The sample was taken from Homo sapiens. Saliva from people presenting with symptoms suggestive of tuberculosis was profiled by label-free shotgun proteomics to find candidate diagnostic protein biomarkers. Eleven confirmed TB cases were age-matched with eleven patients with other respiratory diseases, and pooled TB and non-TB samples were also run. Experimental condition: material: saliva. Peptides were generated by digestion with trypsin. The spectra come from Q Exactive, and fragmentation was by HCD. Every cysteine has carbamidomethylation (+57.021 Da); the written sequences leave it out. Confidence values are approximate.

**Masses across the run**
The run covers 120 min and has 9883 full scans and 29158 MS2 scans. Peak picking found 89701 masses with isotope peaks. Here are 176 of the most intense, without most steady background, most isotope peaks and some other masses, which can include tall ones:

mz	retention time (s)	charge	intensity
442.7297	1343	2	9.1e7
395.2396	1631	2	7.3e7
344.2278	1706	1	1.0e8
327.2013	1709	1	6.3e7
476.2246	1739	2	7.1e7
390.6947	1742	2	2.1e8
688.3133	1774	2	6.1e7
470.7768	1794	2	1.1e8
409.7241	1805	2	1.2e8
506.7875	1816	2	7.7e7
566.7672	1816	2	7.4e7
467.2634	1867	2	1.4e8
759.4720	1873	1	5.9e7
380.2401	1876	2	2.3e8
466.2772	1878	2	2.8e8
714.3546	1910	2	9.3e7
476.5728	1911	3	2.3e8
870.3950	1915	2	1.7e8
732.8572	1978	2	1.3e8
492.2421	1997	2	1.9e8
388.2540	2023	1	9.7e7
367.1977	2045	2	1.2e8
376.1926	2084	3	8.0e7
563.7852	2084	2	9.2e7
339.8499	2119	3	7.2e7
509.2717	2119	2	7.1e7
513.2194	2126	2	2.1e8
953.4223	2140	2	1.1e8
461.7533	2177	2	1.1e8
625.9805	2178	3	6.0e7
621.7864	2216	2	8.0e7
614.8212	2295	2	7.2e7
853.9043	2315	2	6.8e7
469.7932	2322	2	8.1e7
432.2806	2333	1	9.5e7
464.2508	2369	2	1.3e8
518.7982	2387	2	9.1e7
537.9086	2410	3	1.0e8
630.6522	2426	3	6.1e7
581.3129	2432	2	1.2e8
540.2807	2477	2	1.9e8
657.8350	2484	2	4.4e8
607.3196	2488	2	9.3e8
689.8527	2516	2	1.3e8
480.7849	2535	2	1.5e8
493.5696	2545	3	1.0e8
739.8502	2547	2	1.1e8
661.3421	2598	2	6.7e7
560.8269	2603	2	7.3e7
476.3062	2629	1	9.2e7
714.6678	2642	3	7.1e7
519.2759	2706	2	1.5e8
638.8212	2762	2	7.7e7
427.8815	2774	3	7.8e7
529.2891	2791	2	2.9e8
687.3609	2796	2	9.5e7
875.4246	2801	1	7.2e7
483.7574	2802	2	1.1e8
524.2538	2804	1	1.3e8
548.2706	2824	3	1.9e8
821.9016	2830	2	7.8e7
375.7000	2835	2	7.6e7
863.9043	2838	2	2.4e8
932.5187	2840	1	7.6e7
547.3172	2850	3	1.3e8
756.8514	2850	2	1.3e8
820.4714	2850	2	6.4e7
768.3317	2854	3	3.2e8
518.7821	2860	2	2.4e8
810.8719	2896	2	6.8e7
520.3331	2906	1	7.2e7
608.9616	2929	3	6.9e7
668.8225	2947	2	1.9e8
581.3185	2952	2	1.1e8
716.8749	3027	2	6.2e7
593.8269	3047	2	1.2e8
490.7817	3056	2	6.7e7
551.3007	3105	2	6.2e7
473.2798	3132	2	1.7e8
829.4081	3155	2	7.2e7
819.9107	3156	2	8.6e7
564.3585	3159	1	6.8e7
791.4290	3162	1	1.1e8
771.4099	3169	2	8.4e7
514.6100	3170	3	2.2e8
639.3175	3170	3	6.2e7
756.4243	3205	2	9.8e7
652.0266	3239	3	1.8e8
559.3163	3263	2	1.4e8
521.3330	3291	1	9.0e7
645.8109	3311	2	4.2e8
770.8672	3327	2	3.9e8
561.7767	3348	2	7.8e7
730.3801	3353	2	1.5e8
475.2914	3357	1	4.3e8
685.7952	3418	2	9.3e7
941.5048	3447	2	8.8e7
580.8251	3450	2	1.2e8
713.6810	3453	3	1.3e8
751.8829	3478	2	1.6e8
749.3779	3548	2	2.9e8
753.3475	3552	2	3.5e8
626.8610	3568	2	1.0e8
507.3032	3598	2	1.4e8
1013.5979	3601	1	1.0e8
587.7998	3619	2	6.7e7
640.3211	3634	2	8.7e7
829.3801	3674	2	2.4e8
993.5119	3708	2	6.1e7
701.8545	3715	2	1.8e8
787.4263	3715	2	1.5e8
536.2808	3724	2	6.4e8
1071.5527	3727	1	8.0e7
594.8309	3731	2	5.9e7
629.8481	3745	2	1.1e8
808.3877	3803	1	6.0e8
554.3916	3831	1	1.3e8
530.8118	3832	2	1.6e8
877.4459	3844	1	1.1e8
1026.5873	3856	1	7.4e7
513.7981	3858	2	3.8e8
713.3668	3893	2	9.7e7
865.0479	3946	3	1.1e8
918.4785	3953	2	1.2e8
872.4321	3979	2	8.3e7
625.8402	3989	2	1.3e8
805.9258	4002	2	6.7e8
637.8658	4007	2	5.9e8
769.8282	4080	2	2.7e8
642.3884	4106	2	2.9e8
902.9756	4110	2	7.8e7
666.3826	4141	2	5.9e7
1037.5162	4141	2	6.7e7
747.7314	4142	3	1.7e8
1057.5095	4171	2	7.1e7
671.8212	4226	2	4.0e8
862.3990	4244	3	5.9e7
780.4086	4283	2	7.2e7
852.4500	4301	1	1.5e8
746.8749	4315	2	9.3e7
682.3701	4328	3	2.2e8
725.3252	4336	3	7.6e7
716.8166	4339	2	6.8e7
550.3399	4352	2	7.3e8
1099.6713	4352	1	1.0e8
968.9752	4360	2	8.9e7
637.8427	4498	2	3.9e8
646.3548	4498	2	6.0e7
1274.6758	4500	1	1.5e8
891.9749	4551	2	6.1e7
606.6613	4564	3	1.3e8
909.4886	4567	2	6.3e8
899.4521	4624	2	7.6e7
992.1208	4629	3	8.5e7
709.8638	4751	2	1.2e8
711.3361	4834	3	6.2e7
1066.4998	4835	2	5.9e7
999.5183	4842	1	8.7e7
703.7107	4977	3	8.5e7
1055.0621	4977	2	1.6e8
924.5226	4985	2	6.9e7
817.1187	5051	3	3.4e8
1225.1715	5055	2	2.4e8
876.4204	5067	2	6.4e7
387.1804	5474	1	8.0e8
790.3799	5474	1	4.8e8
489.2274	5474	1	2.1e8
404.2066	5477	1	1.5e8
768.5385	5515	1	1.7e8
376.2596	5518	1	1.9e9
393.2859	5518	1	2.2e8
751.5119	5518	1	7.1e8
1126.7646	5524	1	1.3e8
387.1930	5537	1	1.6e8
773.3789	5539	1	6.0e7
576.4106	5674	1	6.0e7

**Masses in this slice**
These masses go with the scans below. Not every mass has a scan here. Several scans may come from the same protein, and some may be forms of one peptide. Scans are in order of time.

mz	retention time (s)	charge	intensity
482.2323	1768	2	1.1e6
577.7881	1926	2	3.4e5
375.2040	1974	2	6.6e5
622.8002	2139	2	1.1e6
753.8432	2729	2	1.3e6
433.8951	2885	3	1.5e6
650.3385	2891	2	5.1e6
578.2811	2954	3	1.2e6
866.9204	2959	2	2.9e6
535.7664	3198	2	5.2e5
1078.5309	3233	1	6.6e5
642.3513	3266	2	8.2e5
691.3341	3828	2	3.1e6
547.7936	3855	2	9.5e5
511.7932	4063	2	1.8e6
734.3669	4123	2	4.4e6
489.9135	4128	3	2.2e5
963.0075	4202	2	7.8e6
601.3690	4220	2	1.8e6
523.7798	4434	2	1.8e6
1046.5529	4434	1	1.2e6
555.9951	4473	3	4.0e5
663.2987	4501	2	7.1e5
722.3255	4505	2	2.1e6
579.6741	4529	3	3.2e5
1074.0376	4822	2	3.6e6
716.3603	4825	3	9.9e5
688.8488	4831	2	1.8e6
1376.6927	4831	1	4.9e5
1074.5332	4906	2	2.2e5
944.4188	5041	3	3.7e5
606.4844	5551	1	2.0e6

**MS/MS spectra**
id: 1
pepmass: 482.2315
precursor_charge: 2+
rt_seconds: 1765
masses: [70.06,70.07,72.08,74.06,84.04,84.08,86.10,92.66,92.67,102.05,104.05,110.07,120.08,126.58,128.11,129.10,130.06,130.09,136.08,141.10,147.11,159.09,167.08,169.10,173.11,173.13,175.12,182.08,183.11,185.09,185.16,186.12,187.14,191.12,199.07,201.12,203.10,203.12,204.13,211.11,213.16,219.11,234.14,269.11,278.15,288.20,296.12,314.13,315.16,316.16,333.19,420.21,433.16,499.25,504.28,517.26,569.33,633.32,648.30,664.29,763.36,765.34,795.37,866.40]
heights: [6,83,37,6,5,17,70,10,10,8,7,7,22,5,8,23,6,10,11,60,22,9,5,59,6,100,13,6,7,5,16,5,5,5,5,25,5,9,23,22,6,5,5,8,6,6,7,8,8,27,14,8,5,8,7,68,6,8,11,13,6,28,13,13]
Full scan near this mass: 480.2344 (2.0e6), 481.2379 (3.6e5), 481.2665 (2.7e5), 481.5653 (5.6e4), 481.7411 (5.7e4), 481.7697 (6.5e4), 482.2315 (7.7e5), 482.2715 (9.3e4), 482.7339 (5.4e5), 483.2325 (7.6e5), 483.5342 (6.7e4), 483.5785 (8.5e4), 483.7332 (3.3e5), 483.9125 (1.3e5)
Shortlist:
1. PAFMPSEGK	almost certain
From: Alpha-actinin-4 (ACTN4, O43707) (or a close relative)
Assignments:
imm. P	70.07
imm. E-H2O	84.04
imm. K-NH3	84.08
imm. E	102.05
imm. M	104.05
imm. F	120.08
y1-H2O	129.10
y1-NH3	130.09
a2	141.10
y1	147.11
internal-PS-H2O	167.08
b2	169.10
internal-PS	185.09
y2-H2O	186.12
internal-AF-CO	191.12
y2	204.13
internal-AF	219.11
internal-PSE-H2O	296.12
internal-PSE	314.13
y3-H2O	315.16
b3	316.16
y4	420.21
y5-H2O	499.25
y5	517.26
y6	648.30
y7	795.37
y8	866.40

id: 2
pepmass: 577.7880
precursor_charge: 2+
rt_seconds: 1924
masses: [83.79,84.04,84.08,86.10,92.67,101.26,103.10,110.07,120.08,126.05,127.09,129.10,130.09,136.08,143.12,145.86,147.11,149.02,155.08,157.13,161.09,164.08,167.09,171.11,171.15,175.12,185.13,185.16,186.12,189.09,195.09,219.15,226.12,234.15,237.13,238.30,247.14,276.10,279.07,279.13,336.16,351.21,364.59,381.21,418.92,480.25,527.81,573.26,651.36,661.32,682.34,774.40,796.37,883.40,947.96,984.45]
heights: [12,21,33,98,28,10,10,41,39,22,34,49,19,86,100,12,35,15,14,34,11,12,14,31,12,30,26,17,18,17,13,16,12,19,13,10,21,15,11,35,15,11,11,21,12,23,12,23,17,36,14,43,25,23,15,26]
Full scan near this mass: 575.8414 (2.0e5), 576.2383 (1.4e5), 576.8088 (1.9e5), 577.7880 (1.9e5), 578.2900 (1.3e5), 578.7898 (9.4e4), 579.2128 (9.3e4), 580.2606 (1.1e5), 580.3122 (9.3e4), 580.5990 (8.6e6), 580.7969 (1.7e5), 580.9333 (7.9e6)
Shortlist:
1. GITSNSDVFSK	almost certain
From: Protein disulfide-isomerase (P4HB, P07237)
Assignments:
imm. K-NH3	84.08
imm. L/I	86.10
imm. F	120.08
y1-H2O	129.10
y1-NH3	130.09
a2	143.12
y1	147.11
b2	171.11
y2	234.15
y3	381.21
y6	682.34
y7	796.37
y9	984.45

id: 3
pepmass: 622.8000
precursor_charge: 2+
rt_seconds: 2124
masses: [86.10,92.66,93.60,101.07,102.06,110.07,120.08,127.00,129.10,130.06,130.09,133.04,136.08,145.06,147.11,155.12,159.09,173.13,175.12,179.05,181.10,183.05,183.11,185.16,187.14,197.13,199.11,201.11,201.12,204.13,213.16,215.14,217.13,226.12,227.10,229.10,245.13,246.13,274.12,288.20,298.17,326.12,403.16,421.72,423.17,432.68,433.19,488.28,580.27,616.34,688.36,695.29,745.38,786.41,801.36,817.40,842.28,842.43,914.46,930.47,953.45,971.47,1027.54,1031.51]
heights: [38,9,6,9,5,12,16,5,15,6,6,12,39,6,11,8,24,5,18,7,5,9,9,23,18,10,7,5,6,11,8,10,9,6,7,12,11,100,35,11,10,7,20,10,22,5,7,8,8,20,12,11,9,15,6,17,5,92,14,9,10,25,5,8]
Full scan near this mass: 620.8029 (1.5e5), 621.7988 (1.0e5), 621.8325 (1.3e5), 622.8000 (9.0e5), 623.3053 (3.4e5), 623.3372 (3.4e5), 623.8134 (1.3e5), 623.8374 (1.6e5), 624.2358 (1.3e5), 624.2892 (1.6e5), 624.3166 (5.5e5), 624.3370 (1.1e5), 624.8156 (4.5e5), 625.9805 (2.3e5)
Shortlist:
1. CLEPEGAAELR	almost certain
From: Aminopeptidase B (RNPEP, Q9H4A4)
Assignments:
imm. L/I	86.10
imm. E	102.06
a1	133.04
y1	175.12
internal-EP-CO	199.11
internal-EP	227.10
a2	246.13
b2	274.12
y2	288.20
b3	403.16
y8++	421.72
y4	488.28
y6	616.34
y7	745.38
y8	842.43
y9	971.47

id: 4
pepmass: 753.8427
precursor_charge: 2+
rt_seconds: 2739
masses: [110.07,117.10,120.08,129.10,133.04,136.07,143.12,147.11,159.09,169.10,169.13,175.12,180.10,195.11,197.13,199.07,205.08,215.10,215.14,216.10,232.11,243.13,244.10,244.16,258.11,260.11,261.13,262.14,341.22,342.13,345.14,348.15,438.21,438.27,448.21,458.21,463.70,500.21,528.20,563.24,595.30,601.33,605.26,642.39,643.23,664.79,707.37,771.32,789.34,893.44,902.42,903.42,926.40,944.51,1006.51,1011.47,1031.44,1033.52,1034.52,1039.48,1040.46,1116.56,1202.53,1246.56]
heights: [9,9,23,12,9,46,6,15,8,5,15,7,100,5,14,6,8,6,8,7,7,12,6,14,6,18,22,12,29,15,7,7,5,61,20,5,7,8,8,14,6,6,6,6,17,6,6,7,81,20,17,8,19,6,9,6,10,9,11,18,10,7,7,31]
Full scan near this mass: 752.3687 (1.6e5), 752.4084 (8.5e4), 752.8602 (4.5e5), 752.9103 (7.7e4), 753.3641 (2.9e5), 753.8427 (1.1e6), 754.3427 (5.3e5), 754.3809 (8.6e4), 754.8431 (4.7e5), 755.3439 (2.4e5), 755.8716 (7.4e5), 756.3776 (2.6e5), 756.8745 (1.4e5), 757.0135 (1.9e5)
Shortlist:
1. LM(+15.99)SQELPEDWDK	almost certain
From: Protein disulfide-isomerase (P4HB, P07237)
Assignments:
y1-H2O	129.10
y1	147.11
imm. W	159.09
b2-CH4SO	197.13
b2	261.13
y2	262.14
internal-PED	342.13
b3	348.15
y3	448.21
b4-H2O	458.21
internal-PEDW	528.20
y4	563.24
b5	605.26
y6	789.34
y7	902.42
y10	1246.56

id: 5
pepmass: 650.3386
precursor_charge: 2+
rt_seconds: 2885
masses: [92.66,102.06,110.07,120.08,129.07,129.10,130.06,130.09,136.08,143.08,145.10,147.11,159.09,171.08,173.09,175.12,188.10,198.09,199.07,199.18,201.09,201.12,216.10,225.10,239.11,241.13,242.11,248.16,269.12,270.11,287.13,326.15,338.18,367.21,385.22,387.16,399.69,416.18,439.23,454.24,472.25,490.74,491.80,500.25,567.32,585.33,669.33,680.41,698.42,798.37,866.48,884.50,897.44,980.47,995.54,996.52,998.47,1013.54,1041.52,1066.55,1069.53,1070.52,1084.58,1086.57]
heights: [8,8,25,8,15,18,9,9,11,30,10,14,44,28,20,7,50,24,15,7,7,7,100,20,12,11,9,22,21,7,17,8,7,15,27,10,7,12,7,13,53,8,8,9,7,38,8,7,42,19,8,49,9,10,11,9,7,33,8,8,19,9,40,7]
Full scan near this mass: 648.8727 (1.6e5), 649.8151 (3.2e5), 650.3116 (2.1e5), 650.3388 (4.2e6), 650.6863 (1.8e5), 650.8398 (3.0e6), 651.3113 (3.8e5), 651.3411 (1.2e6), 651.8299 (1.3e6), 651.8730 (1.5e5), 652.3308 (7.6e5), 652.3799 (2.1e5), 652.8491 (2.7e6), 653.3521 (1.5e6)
Shortlist:
1. NTAEWLLSHTK	almost certain
From: Purine nucleoside phosphorylase (PNP, P00491)
Assignments:
imm. E	102.06
imm. H	110.07
y1-H2O	129.10
y1-NH3	130.09
internal-TA-CO	145.10
y1	147.11
imm. W	159.09
internal-TA	173.09
a2	188.10
b2-H2O	198.09
b2-NH3	199.07
internal-AE	201.09
internal-LS	201.12
b2	216.10
internal-SH	225.10
internal-HT	239.11
y2	248.16
b3-H2O	269.12
b3-NH3	270.11
b3	287.13
internal-SHT	326.15
internal-LSH	338.18
y3-H2O	367.21
y3	385.22
internal-AEW	387.16
b4	416.18
internal-LSHT	439.23
y4-H2O	454.24
y4	472.25
internal-AEWL	500.25
y5-H2O	567.32
y5	585.33
y6-H2O	680.41
y6	698.42
y7	884.50
b8-H2O	897.44
y8	1013.54
y9	1084.58

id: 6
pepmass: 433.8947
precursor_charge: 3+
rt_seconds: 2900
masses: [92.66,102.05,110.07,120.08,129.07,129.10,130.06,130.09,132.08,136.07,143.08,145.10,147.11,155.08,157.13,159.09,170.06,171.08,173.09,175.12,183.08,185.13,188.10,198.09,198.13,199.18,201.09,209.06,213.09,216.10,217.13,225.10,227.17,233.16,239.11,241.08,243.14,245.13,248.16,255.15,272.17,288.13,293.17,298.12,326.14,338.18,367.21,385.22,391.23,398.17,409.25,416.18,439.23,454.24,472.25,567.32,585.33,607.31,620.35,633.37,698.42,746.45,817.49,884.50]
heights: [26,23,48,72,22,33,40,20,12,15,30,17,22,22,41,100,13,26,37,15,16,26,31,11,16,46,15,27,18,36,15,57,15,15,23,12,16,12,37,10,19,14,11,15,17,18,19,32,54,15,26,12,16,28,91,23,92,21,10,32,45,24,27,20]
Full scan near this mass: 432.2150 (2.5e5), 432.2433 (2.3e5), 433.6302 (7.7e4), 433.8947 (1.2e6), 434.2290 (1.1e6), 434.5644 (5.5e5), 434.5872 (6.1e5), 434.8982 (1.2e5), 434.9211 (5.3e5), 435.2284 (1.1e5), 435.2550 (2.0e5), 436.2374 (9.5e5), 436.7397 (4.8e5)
Same neutral mass as scan 5, in a different charge state and at about the same time. Recurring here: that scan's b4, y1, y2, y3, y4, y5, y6 and y7.
Shortlist:
1. NTAEWLLSHTK	almost certain
From: Purine nucleoside phosphorylase (PNP, P00491)
Assignments:
imm. E	102.05
imm. H	110.07
y1-H2O	129.10
y1-NH3	130.09
y1	147.11
imm. W	159.09
a2	188.10
b2-H2O	198.09
b2	216.10
y2	248.16
y5++	293.17
internal-SHT	326.14
internal-LSH	338.18
y3-H2O	367.21
y3	385.22
b4-H2O	398.17
b4	416.18
internal-LSHT	439.23
y4-H2O	454.24
y4	472.25
y5-H2O	567.32
y5	585.33
y6	698.42
y7	884.50
Further peaks fit a co-eluting peptide: EEILAINKPFK [z=3] - y3 391.23, y5 633.37, y6 746.45, y7 817.49

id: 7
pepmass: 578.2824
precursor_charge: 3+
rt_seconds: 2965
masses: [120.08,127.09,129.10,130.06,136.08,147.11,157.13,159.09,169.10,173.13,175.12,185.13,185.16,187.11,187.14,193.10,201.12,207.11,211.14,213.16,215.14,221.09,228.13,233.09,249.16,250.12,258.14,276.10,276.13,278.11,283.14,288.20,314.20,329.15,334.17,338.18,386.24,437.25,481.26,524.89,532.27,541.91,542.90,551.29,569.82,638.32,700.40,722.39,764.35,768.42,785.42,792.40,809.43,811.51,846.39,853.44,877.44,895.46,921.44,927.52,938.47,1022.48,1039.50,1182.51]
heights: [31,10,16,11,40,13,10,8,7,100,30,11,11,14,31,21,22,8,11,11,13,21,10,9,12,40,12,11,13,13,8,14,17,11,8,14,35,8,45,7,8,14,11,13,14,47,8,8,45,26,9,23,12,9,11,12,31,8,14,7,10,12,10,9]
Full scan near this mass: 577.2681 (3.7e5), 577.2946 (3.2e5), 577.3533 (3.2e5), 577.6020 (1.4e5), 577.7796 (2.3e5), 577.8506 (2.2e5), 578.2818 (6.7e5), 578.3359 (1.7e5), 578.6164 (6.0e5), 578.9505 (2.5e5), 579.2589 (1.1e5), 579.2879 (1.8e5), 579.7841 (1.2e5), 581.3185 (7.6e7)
Shortlist:
1. SIGYLCTEK(+43.01)SNVYR	highly likely
From: Protein LEG1 homolog (LEG1, Q6P5S2)
Assignments:
imm. Y	136.08
a2	173.13
y1	175.12
b2	201.12
b3	258.14
internal-IGY	334.17
y2	338.18
y3	437.25
y4	551.29
y5	638.32
y6-NH3	792.40
y6	809.43
y7-NH3	921.44
y7	938.47
y8-NH3	1022.48
y8	1039.50
y9-NH3	1182.51

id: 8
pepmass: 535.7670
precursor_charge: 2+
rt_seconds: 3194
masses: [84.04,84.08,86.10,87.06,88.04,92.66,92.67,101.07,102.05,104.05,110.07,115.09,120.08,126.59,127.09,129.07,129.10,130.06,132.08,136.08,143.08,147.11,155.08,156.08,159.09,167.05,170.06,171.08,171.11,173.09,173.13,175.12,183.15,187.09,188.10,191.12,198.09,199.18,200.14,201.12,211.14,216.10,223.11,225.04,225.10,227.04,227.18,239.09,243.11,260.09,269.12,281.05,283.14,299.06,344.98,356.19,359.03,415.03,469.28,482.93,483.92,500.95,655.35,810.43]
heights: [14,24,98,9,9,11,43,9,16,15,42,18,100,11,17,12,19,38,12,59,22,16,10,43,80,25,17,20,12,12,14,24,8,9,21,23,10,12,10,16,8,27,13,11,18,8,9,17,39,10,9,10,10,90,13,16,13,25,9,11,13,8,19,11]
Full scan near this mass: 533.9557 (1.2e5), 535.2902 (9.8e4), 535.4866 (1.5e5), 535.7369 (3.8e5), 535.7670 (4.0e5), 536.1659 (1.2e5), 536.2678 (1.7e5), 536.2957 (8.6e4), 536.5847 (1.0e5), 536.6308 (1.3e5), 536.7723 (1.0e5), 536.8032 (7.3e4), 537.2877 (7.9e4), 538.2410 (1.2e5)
Compared with scan 6, this peptide measures about 229.14 Da lighter. Shared peaks include scan 6's b2. Shifted by that mass: scan 6's y3 to 156.08 (y1 here), y4 to 243.11 (y2 here), y5 to 356.19 (y3 here), y6 to 469.28 (y4 here), y7 to 655.35 (y5 here).
Shortlist:
1. NTAEWLLSH	almost certain
From: Purine nucleoside phosphorylase (PNP, P00491)
Assignments:
imm. E-H2O	84.04
imm. L/I	86.10
a1	87.06
imm. E	102.05
imm. H	110.07
y1	156.08
imm. W	159.09
a2	188.10
b2-H2O	198.09
b2	216.10
y2-H2O	225.10
y2	243.11
b3-H2O	269.12
y3	356.19
y4	469.28
y5	655.35

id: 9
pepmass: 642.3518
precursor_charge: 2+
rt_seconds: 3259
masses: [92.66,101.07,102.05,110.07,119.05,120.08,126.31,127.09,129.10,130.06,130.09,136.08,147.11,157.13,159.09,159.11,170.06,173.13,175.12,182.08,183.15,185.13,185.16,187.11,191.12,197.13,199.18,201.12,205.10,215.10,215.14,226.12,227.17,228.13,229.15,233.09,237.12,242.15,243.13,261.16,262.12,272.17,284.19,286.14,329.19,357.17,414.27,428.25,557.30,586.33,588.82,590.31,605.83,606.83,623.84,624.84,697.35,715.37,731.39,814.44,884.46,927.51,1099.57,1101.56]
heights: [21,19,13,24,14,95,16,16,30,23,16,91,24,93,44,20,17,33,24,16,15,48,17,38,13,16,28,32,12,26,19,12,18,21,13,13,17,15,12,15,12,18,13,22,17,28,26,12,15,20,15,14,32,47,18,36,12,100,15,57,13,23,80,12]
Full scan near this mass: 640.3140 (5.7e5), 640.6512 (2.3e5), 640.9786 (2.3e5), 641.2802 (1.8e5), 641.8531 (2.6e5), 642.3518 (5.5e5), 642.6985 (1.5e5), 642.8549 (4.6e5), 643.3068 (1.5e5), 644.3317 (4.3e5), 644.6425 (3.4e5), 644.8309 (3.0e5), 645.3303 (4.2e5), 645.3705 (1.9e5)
Shortlist:
1. AIGDLVSAEVGPR	almost certain
From: Aminopeptidase B (RNPEP, Q9H4A4)
Assignments:
imm. E	102.05
a2	157.13
y1	175.12
b2	185.13
b3	242.15
y2	272.17
internal-IGD	286.14
y3	329.19
b4	357.17
y4	428.25
y5	557.30
y12++	606.83
y7-H2O	697.35
y7	715.37
y8	814.44
y9	927.51
y11	1099.57

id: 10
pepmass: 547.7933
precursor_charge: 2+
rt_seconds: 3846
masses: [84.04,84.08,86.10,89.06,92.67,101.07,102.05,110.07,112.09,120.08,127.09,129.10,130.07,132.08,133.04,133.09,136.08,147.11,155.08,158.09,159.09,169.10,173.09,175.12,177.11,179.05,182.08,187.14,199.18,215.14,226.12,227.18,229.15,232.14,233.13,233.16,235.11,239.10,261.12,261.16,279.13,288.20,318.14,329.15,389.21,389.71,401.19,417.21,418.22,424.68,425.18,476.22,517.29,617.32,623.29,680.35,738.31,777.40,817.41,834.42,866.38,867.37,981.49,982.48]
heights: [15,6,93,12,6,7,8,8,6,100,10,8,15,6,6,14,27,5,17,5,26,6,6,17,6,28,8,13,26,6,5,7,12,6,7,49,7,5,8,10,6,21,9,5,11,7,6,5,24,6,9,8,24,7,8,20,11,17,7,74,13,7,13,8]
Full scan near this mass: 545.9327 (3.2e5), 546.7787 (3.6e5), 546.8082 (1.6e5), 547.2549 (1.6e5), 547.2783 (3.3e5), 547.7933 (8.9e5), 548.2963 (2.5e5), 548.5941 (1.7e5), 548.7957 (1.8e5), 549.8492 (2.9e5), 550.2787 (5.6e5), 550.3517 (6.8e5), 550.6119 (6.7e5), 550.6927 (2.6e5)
Shortlist:
1. LFGPYVWGR	almost certain
From: Aminopeptidase B (RNPEP, Q9H4A4)
Assignments:
imm. L/I	86.10
imm. R-NH3	112.09
imm. F	120.08
internal-GP-CO	127.09
imm. Y	136.08
internal-GP	155.08
y1-NH3	158.09
imm. W	159.09
y1	175.12
y2	232.14
internal-PY-CO	233.13
a2	233.16
internal-PY	261.12
b2	261.16
internal-GPY	318.14
y6++	389.21
y3-NH3	401.19
internal-GPYV	417.21
y3	418.22
y4	517.29
y5	680.35
y6	777.40
y7-NH3	817.41
y7	834.42
y8	981.49

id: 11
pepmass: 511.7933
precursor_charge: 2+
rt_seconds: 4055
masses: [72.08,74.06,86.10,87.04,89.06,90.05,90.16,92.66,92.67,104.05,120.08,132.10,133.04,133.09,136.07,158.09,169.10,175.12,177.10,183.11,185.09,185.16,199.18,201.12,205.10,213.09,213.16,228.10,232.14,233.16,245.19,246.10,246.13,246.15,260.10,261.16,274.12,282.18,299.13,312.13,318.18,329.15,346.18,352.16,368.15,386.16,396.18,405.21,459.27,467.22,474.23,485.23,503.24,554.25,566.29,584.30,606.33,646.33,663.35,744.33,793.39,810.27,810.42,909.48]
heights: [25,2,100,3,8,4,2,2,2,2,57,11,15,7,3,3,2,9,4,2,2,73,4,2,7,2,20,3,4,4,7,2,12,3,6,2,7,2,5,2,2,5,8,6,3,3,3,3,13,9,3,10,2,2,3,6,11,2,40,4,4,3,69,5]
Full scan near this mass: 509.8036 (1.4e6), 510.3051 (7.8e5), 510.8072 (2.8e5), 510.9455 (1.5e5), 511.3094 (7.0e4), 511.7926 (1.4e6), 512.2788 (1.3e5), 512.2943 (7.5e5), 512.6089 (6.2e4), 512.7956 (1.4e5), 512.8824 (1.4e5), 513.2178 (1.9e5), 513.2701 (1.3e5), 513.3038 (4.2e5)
Shortlist:
1. LVFGFLNGR	almost certain
From: Purine nucleoside phosphorylase (PNP, P00491)
Assignments:
imm. V	72.08
imm. L/I	86.10
imm. F	120.08
y1-NH3	158.09
y1	175.12
internal-FG-CO	177.10
a2	185.16
internal-FG	205.10
b2	213.16
y2	232.14
internal-FL-CO	233.16
internal-FL	261.16
internal-GFL	318.18
y3-NH3	329.15
y3	346.18
internal-FGF	352.16
y4	459.27
y5	606.33
y6-NH3	646.33
y6	663.35
y7-NH3	793.39
y7	810.42

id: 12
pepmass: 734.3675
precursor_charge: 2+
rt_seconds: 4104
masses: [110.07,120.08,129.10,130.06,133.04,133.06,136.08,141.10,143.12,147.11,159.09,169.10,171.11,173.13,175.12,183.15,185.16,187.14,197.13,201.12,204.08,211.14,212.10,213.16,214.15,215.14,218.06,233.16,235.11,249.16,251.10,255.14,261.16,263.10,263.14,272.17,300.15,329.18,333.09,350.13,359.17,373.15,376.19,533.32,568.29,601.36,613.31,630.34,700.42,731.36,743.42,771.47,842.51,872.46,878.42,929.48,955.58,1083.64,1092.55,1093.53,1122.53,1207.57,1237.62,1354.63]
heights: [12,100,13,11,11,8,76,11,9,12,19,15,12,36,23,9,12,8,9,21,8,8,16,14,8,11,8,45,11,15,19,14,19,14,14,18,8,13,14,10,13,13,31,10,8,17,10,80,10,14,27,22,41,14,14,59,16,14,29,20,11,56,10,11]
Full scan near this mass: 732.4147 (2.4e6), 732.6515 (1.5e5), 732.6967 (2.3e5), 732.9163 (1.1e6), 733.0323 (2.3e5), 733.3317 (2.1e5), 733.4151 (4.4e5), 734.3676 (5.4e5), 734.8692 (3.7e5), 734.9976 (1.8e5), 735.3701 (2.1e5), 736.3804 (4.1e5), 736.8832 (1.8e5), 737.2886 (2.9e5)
Shortlist:
1. IFDYGEIPNFPR	almost certain
From: Purine nucleoside phosphorylase (PNP, P00491)
Assignments:
imm. F	120.08
imm. Y	136.08
y1	175.12
internal-IP-CO	183.15
internal-IP	211.14
internal-PN	212.10
a2	233.16
internal-FD-CO	235.11
y2-NH3	255.14
b2	261.16
internal-FD	263.10
y2	272.17
internal-GEI	300.15
internal-YGE	350.13
internal-PNF	359.17
b3	376.19
y5-NH3	613.31
y5	630.34
y6	743.42
y7	872.46
y8	929.48
y9	1092.55
y10	1207.57
y11	1354.63

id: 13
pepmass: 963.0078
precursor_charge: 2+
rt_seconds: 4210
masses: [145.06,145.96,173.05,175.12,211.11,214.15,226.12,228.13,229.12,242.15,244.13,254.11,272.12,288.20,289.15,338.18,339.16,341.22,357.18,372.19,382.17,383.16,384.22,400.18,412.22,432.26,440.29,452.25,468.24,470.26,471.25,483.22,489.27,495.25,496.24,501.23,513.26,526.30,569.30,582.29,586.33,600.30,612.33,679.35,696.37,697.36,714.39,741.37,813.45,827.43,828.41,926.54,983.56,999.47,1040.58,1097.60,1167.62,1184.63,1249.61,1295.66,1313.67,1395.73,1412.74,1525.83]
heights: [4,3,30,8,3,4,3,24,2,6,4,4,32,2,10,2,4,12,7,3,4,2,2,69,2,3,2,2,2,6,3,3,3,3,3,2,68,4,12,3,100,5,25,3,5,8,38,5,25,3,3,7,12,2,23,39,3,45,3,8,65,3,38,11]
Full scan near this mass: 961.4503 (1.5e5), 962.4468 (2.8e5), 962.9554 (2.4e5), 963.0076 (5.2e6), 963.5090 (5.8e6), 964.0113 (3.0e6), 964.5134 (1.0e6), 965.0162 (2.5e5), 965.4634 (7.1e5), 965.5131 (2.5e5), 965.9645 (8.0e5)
Shortlist: no peptide assigned

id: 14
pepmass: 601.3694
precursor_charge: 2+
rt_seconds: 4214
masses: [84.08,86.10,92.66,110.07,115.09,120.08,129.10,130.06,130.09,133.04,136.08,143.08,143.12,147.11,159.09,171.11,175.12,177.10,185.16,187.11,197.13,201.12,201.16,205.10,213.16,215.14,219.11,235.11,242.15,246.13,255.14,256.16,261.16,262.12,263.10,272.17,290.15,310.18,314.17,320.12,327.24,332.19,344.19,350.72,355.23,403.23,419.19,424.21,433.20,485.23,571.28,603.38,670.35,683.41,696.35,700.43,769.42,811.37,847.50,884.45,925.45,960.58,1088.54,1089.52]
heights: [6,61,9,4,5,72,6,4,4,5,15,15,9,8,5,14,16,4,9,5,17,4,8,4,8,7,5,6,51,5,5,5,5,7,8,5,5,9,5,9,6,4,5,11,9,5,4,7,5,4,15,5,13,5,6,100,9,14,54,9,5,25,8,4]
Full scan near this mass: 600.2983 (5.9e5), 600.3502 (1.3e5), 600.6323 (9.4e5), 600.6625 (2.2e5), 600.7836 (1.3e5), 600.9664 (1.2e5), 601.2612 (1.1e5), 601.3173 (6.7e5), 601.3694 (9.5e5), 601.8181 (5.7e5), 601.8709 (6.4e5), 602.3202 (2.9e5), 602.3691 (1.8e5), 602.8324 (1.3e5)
Shortlist:
1. AAVLFPTTLIR	almost certain
From: Protein LEG1 homolog (LEG1, Q6P5S2)
Assignments:
imm. L/I	86.10
a2	115.09
imm. F	120.08
b2	143.08
internal-AV-CO	143.12
internal-AV	171.11
y1	175.12
internal-VL-CO	185.16
internal-TL-H2O	197.13
internal-VL	213.16
internal-TL	215.14
b3	242.15
internal-LF	261.16
a4	327.24
y6++	350.72
b4	355.23
y5	603.38
y6-NH3	683.41
y6	700.43
y7	847.50
y8	960.58

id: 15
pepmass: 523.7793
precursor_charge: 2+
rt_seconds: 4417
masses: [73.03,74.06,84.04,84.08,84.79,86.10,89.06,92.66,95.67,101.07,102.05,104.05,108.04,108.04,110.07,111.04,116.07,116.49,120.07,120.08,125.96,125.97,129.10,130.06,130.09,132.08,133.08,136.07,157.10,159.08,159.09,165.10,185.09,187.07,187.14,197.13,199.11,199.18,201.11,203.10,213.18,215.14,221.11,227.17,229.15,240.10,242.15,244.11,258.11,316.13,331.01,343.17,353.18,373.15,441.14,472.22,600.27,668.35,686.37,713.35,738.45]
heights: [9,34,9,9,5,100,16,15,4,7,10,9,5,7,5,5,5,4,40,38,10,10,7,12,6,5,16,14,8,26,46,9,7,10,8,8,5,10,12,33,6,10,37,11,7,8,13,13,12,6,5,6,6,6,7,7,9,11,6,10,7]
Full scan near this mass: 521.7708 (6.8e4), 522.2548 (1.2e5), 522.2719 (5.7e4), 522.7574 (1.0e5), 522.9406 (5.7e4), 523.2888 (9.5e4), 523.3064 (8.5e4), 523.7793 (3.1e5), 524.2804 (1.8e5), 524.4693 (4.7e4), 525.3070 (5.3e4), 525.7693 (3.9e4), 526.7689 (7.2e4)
Shortlist:
1. VGWEQLLTT	almost certain
From: Alpha-actinin-4 (ACTN4, O43707) (or a close relative)
Assignments:
imm. T	74.06
imm. E-H2O	84.04
imm. L/I	86.10
imm. Q	101.07
y1-H2O	102.05
y1	120.07
a2	129.10
b2	157.10
imm. W	159.09
y2-H2O	203.10
y2	221.11
b3	343.17
b4	472.22
b5	600.27
y6-H2O	686.37
b6	713.35

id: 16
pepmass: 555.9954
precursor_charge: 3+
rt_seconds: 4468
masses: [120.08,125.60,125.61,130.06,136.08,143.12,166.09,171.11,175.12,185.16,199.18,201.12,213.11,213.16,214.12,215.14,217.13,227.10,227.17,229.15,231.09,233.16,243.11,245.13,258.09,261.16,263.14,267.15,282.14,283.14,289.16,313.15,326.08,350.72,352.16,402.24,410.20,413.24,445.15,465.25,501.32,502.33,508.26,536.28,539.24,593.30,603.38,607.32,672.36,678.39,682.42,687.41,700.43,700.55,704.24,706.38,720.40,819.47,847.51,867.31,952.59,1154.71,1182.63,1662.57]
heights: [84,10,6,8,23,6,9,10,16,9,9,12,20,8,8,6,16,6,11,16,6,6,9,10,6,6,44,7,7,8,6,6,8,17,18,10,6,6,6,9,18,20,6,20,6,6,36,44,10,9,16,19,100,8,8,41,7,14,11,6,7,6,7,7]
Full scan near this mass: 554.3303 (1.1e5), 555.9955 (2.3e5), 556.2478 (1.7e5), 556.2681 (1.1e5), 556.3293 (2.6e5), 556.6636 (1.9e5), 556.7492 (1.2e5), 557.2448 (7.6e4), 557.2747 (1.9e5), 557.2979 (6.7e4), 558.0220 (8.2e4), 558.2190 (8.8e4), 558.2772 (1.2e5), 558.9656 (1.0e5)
Against scan 14, this peptide measures about 464.24 Da heavier. Shared peaks include that scan's y1, y5, y6, y6++ and y7. Shifted by that mass: that scan's b2 to 607.32 (b6 here), b3 to 706.38 (b7 here), b4 to 819.47 (b8 here).
Shortlist:
1. VDHLAAVLFPTTLIR	almost certain
From: Protein LEG1 homolog (LEG1, Q6P5S2)
Assignments:
imm. F	120.08
internal-AV-CO	143.12
internal-AV	171.11
y1	175.12
internal-VL-CO	185.16
internal-LI-CO	199.18
internal-VL	213.16
internal-TL	215.14
internal-FP-CO	217.13
internal-LI	227.17
internal-LF-CO	233.16
internal-FP	245.13
internal-LF	261.16
y6++	350.72
b3	352.16
internal-PTTL	413.24
b4	465.25
y4	502.33
b5	536.28
y5	603.38
b6	607.32
a7	678.39
y6-H2O	682.42
y6	700.43
b7	706.38
b8	819.47
y7	847.51

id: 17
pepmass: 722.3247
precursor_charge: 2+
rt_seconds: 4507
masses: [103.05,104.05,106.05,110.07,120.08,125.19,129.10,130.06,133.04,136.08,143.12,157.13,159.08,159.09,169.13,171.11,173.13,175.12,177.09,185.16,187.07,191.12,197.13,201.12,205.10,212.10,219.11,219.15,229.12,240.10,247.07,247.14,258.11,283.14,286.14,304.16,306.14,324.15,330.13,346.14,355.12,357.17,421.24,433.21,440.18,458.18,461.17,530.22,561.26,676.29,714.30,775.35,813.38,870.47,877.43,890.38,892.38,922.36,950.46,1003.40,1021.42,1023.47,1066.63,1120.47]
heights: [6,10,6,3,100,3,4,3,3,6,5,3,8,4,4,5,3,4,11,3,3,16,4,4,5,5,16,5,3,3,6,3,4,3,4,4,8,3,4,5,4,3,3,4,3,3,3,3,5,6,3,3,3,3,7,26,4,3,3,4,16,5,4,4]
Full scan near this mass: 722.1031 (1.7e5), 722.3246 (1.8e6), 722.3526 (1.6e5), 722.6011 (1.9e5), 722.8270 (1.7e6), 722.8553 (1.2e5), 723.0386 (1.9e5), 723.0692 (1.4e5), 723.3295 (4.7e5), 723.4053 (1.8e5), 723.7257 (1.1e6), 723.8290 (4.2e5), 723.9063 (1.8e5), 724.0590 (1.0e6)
Shortlist:
1. FGVEQDVDMVFAS	almost certain
From: Pyruvate kinase PKM (PKM, P14618)
Assignments:
imm. M	104.05
y1	106.05
imm. F	120.08
y2-H2O	159.08
y2	177.09
internal-FA-CO	191.12
internal-VE-CO	201.12
b2	205.10
internal-FA	219.11
internal-VF-CO	219.15
internal-VE	229.12
internal-EQ-H2O	240.10
internal-DM	247.07
internal-VF	247.14
internal-EQ	258.11
internal-GVE	286.14
b3	304.16
y3-H2O	306.14
y3	324.15
internal-DVD	330.13
internal-VDM	346.14
internal-VEQ	357.17
b4	433.21
internal-QDVD	458.18
internal-DVDM	461.17
b5	561.26
b6	676.29
b7	775.35
b8	890.38
b9-H2O	1003.40
b9	1021.42

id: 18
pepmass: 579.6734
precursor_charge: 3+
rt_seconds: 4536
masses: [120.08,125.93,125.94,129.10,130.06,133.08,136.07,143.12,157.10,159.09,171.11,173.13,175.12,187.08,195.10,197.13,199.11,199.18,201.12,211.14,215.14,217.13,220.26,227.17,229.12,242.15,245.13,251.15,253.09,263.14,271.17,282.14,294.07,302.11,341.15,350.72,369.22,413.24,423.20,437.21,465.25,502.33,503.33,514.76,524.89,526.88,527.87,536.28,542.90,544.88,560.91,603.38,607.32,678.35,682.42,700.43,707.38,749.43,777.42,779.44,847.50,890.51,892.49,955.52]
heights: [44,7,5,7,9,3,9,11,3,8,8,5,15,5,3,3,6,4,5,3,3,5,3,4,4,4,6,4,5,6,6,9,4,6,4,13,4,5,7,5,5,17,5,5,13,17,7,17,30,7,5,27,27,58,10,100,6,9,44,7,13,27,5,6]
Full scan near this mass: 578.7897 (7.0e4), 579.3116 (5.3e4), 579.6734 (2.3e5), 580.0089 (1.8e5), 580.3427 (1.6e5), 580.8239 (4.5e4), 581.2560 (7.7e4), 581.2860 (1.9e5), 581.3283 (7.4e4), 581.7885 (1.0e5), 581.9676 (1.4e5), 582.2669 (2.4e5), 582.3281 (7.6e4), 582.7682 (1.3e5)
Relative to scan 16, the neutral mass is about 71.03 Da heavier. Shared peaks include that scan's y1, y4, y5, y6, y6++ and y7. Shifted by that mass: that scan's b3 to 423.20 (b4 here), b4 to 536.28 (b5 here), b5 to 607.32 (b6 here), b6 to 678.35 (b7 here), b7 to 777.42 (b8 here).
Shortlist:
1. AVDHLAAVLFPTTLIR	almost certain
From: Protein LEG1 homolog (LEG1, Q6P5S2)
Assignments:
imm. F	120.08
a2	143.12
b2	171.11
y1	175.12
internal-TL-H2O	197.13
internal-PT	199.11
internal-LI-CO	199.18
internal-TL	215.14
internal-FP-CO	217.13
internal-LI	227.17
internal-AAV	242.15
internal-FP	245.13
internal-DH	253.09
y2-NH3	271.17
y6++	350.72
internal-PTTL	413.24
b4	423.20
internal-DHLA	437.21
internal-VDHL	465.25
y4	502.33
b5	536.28
y5	603.38
b6	607.32
b7	678.35
y6-H2O	682.42
y6	700.43
a8	749.43
b8	777.42
y7	847.50
b9	890.51

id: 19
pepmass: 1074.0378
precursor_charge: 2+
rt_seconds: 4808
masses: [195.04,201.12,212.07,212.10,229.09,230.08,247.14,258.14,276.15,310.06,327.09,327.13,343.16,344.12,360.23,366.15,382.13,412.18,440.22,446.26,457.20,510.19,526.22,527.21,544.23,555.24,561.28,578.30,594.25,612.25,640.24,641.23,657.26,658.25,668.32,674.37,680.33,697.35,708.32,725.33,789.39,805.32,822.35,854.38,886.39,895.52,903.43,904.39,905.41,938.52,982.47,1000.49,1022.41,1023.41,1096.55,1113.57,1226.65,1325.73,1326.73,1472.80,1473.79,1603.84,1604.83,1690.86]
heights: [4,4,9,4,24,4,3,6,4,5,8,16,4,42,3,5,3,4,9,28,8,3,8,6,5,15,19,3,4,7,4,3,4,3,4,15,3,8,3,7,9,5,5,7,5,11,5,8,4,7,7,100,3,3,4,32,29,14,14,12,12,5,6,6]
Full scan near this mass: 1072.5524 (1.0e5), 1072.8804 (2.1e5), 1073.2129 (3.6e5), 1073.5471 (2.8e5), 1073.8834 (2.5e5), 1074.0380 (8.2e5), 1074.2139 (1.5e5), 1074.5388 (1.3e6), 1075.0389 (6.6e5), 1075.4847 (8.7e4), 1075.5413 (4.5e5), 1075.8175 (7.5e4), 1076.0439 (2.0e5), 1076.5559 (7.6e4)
Shortlist:
1. NNDLSMFVLLPNDIDGLEK	almost certain
From: Serpin B13 (SERPINB13, Q9UIV8)
Assignments:
internal-LS	201.12
b2-NH3	212.07
internal-PN	212.10
b2	229.09
internal-ND	230.08
internal-FV	247.14
y2-H2O	258.14
y2	276.15
b3-NH3	327.09
internal-PND	327.13
internal-NDL	343.16
b3	344.12
internal-FVL	360.23
internal-SMF	366.15
y4	446.26
b4	457.20
b5-H2O	526.22
b5	544.23
internal-PNDID	555.24
y5	561.28
b6-H2O	657.26
b6-NH3	658.25
y6	674.37
y7	789.39
b7-NH3	805.32
b7	822.35
y8	903.43
y9-H2O	982.47
y9	1000.49
y10-NH3	1096.55
y10	1113.57
y11	1226.65
y12	1325.73
y12 isotope	1326.73
y13	1472.80
y13 isotope	1473.79
y14	1603.84
y14 isotope	1604.83
y15	1690.86

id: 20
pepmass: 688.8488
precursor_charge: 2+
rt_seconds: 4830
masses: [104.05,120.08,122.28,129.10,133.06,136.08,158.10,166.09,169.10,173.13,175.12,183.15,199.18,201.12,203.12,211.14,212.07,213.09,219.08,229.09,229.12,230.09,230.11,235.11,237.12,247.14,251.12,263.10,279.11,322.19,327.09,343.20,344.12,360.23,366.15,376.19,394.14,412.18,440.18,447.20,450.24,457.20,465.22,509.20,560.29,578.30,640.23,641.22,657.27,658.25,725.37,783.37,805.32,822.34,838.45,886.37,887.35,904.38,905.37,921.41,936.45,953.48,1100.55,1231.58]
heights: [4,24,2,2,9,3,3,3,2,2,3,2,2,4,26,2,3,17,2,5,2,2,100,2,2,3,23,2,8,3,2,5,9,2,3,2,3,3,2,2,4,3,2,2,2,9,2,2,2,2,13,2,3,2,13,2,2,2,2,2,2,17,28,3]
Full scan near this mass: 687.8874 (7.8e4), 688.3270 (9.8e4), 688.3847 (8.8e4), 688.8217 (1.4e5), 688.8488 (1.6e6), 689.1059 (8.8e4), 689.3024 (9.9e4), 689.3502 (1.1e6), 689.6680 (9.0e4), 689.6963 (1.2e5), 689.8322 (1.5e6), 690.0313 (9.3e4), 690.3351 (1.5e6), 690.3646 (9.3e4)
Against scan 19, this peptide measures about 770.38 Da lighter. Shared peaks include that scan's b2, b3, b4 and b7. Moved by the same mass: scan 19's y9 to 230.11 (y2 here), y10 to 343.20 (y3 here).
Shortlist:
1. NNDLSMFVLLPN	almost certain
From: Serpin B13 (SERPINB13, Q9UIV8)
Assignments:
imm. M	104.05
imm. F	120.08
y1	133.06
internal-LS-CO	173.13
internal-LP-CO	183.15
internal-LS	201.12
internal-LP	211.14
b2-NH3	212.07
y2-NH3	213.09
internal-SM	219.08
b2	229.09
internal-DL	229.12
y2	230.11
internal-FV	247.14
internal-MF-CO	251.12
internal-MF	279.11
b3-NH3	327.09
y3	343.20
b3	344.12
internal-FVL	360.23
internal-SMF	366.15
b4-NH3	440.18
b4	457.20
internal-SMFV	465.22
b6-H2O	657.27
b6-NH3	658.25
b7-NH3	805.32
b7	822.34
b8-NH3	904.38
b8-NH3 isotope	905.37
b8	921.41

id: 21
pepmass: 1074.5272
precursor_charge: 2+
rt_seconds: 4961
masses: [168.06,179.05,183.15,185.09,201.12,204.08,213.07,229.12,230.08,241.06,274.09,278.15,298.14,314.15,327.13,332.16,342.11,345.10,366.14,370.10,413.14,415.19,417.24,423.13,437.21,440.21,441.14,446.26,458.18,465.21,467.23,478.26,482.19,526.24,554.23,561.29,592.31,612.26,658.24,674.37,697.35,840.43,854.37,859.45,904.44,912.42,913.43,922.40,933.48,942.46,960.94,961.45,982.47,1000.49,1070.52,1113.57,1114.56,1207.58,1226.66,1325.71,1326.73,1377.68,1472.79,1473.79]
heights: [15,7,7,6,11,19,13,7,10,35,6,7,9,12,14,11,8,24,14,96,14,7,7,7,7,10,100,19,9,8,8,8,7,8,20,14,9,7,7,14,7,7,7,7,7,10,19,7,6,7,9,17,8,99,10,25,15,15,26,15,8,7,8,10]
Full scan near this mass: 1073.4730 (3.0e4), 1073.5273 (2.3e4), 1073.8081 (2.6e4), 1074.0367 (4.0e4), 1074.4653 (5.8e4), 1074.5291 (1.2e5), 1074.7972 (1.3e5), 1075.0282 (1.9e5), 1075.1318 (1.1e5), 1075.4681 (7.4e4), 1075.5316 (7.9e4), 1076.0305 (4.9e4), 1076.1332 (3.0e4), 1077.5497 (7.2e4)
Against scan 19, this peptide measures about 0.98 Da heavier. The peaks in common include that scan's y4, y5, y6, y9, y10, y11, y12 and y13. Moved by the same mass: scan 19's b2 to 230.08, b3 to 345.10, b4 to 458.18.
Shortlist:
1. N(+0.98)NDLSMFVLLPNDIDGLEK	about even
2. NN(+0.98)DLSMFVLLPNDIDGLEK	less likely
From: Serpin B13 (SERPINB13, Q9UIV8)
Assignments (top candidate):
b2	230.08
internal-PND	327.13
b3	345.10
internal-LPND	440.21
y4	446.26
b4	458.18
internal-SMFV	465.21
y5	561.29
internal-PNDIDG	612.26
b6-H2O	658.24
y6	674.37
b8	922.40
y9-H2O	982.47
y9	1000.49
y10	1113.57
y11	1226.66
y12	1325.71
y13	1472.79
y13 isotope	1473.79

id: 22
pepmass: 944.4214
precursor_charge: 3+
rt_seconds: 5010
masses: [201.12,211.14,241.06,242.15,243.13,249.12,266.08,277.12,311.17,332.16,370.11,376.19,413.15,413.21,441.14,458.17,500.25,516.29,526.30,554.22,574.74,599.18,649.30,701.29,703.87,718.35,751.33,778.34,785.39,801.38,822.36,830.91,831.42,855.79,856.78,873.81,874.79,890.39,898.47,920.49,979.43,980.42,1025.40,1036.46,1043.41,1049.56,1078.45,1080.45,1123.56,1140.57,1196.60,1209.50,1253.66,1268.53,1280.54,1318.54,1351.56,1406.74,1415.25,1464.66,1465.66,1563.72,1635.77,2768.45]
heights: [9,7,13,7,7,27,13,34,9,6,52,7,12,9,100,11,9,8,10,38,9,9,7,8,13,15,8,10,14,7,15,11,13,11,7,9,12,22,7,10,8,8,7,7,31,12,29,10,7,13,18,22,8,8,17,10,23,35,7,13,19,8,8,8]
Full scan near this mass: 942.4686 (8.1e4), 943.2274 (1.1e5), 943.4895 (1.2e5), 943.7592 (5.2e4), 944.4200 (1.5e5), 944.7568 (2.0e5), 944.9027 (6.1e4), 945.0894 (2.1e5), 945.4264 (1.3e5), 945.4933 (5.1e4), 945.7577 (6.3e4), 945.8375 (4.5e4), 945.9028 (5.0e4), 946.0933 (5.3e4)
Shortlist:
1. FEVEDGYDLEAVLAAMGMGDAFSEHK	highly likely
From: Serpin B13 (SERPINB13, Q9UIV8)
Assignments:
a2	249.12
b2	277.12
b3	376.19
y3	413.21
y4	500.25
y6	718.35
y8	890.39
y10	1078.45
y11	1209.50
b11	1268.53
y12	1280.54
y13	1351.56
y14	1464.66
y14 isotope	1465.66
y15	1563.72

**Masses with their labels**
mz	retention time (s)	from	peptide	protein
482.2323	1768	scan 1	PAFMPSEGK	ACTN4 (or a close relative)
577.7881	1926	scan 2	GITSNSDVFSK	P4HB
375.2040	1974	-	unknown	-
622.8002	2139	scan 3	CLEPEGAAELR	RNPEP
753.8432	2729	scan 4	LM(+15.99)SQELPEDWDK	P4HB
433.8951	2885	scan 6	NTAEWLLSHTK	PNP
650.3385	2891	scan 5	NTAEWLLSHTK	PNP
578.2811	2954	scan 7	SIGYLCTEK(+43.01)SNVYR	LEG1
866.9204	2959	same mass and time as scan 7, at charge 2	SIGYLCTEK(+43.01)SNVYR	LEG1
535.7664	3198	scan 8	NTAEWLLSH	PNP
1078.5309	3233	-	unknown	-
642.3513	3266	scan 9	AIGDLVSAEVGPR	RNPEP
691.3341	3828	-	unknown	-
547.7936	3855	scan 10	LFGPYVWGR	RNPEP
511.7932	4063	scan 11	LVFGFLNGR	PNP
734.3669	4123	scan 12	IFDYGEIPNFPR	PNP
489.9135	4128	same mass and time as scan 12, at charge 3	IFDYGEIPNFPR	PNP
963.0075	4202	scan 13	unknown	-
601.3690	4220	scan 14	AAVLFPTTLIR	LEG1
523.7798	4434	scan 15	VGWEQLLTT	ACTN4 (or a close relative)
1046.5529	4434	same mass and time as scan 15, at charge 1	VGWEQLLTT	ACTN4 (or a close relative)
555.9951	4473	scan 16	VDHLAAVLFPTTLIR	LEG1
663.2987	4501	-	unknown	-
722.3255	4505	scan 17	FGVEQDVDMVFAS	PKM
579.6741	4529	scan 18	AVDHLAAVLFPTTLIR	LEG1
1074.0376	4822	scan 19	NNDLSMFVLLPNDIDGLEK	SERPINB13
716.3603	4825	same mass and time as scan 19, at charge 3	NNDLSMFVLLPNDIDGLEK	SERPINB13
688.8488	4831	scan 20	NNDLSMFVLLPN	SERPINB13
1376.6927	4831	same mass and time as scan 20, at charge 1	NNDLSMFVLLPN	SERPINB13
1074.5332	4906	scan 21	N(+0.98)NDLSMFVLLPNDIDGLEK (site uncertain)	SERPINB13
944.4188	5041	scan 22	FEVEDGYDLEAVLAAMGMGDAFSEHK	SERPINB13
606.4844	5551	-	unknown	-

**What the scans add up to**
- Scans 1 and 15: 2 peptides of Alpha-actinin-4 (ACTN4, O43707). These scans cover residues 370-378 and 734-742 of its 911 residues. Each could also come from a close relative.
- Scans 2 and 4: 2 peptides of Protein disulfide-isomerase (P4HB, P07237). These scans cover residues 185-195 and 355-366 of its 508 residues.
- Scans 3, 9 and 10: 3 peptides of Aminopeptidase B (RNPEP, Q9H4A4). These scans cover residues 69-79, 234-246 and 277-285 of its 650 residues.
- Scans 5, 6, 8, 11 and 12: 4 peptides of Purine nucleoside phosphorylase (PNP, P00491). These scans cover residues 12-22, 47-58 and 68-76 of its 289 residues.
- Scans 7, 14, 16 and 18: 4 peptides of Protein LEG1 homolog (LEG1, Q6P5S2). These scans cover residues 243-258 and 303-316 of its 330 residues.
- Scans 19, 20, 21 and 22: 3 peptides of Serpin B13 (SERPINB13, Q9UIV8). These scans cover residues 239-257 and 288-313 of its 391 residues.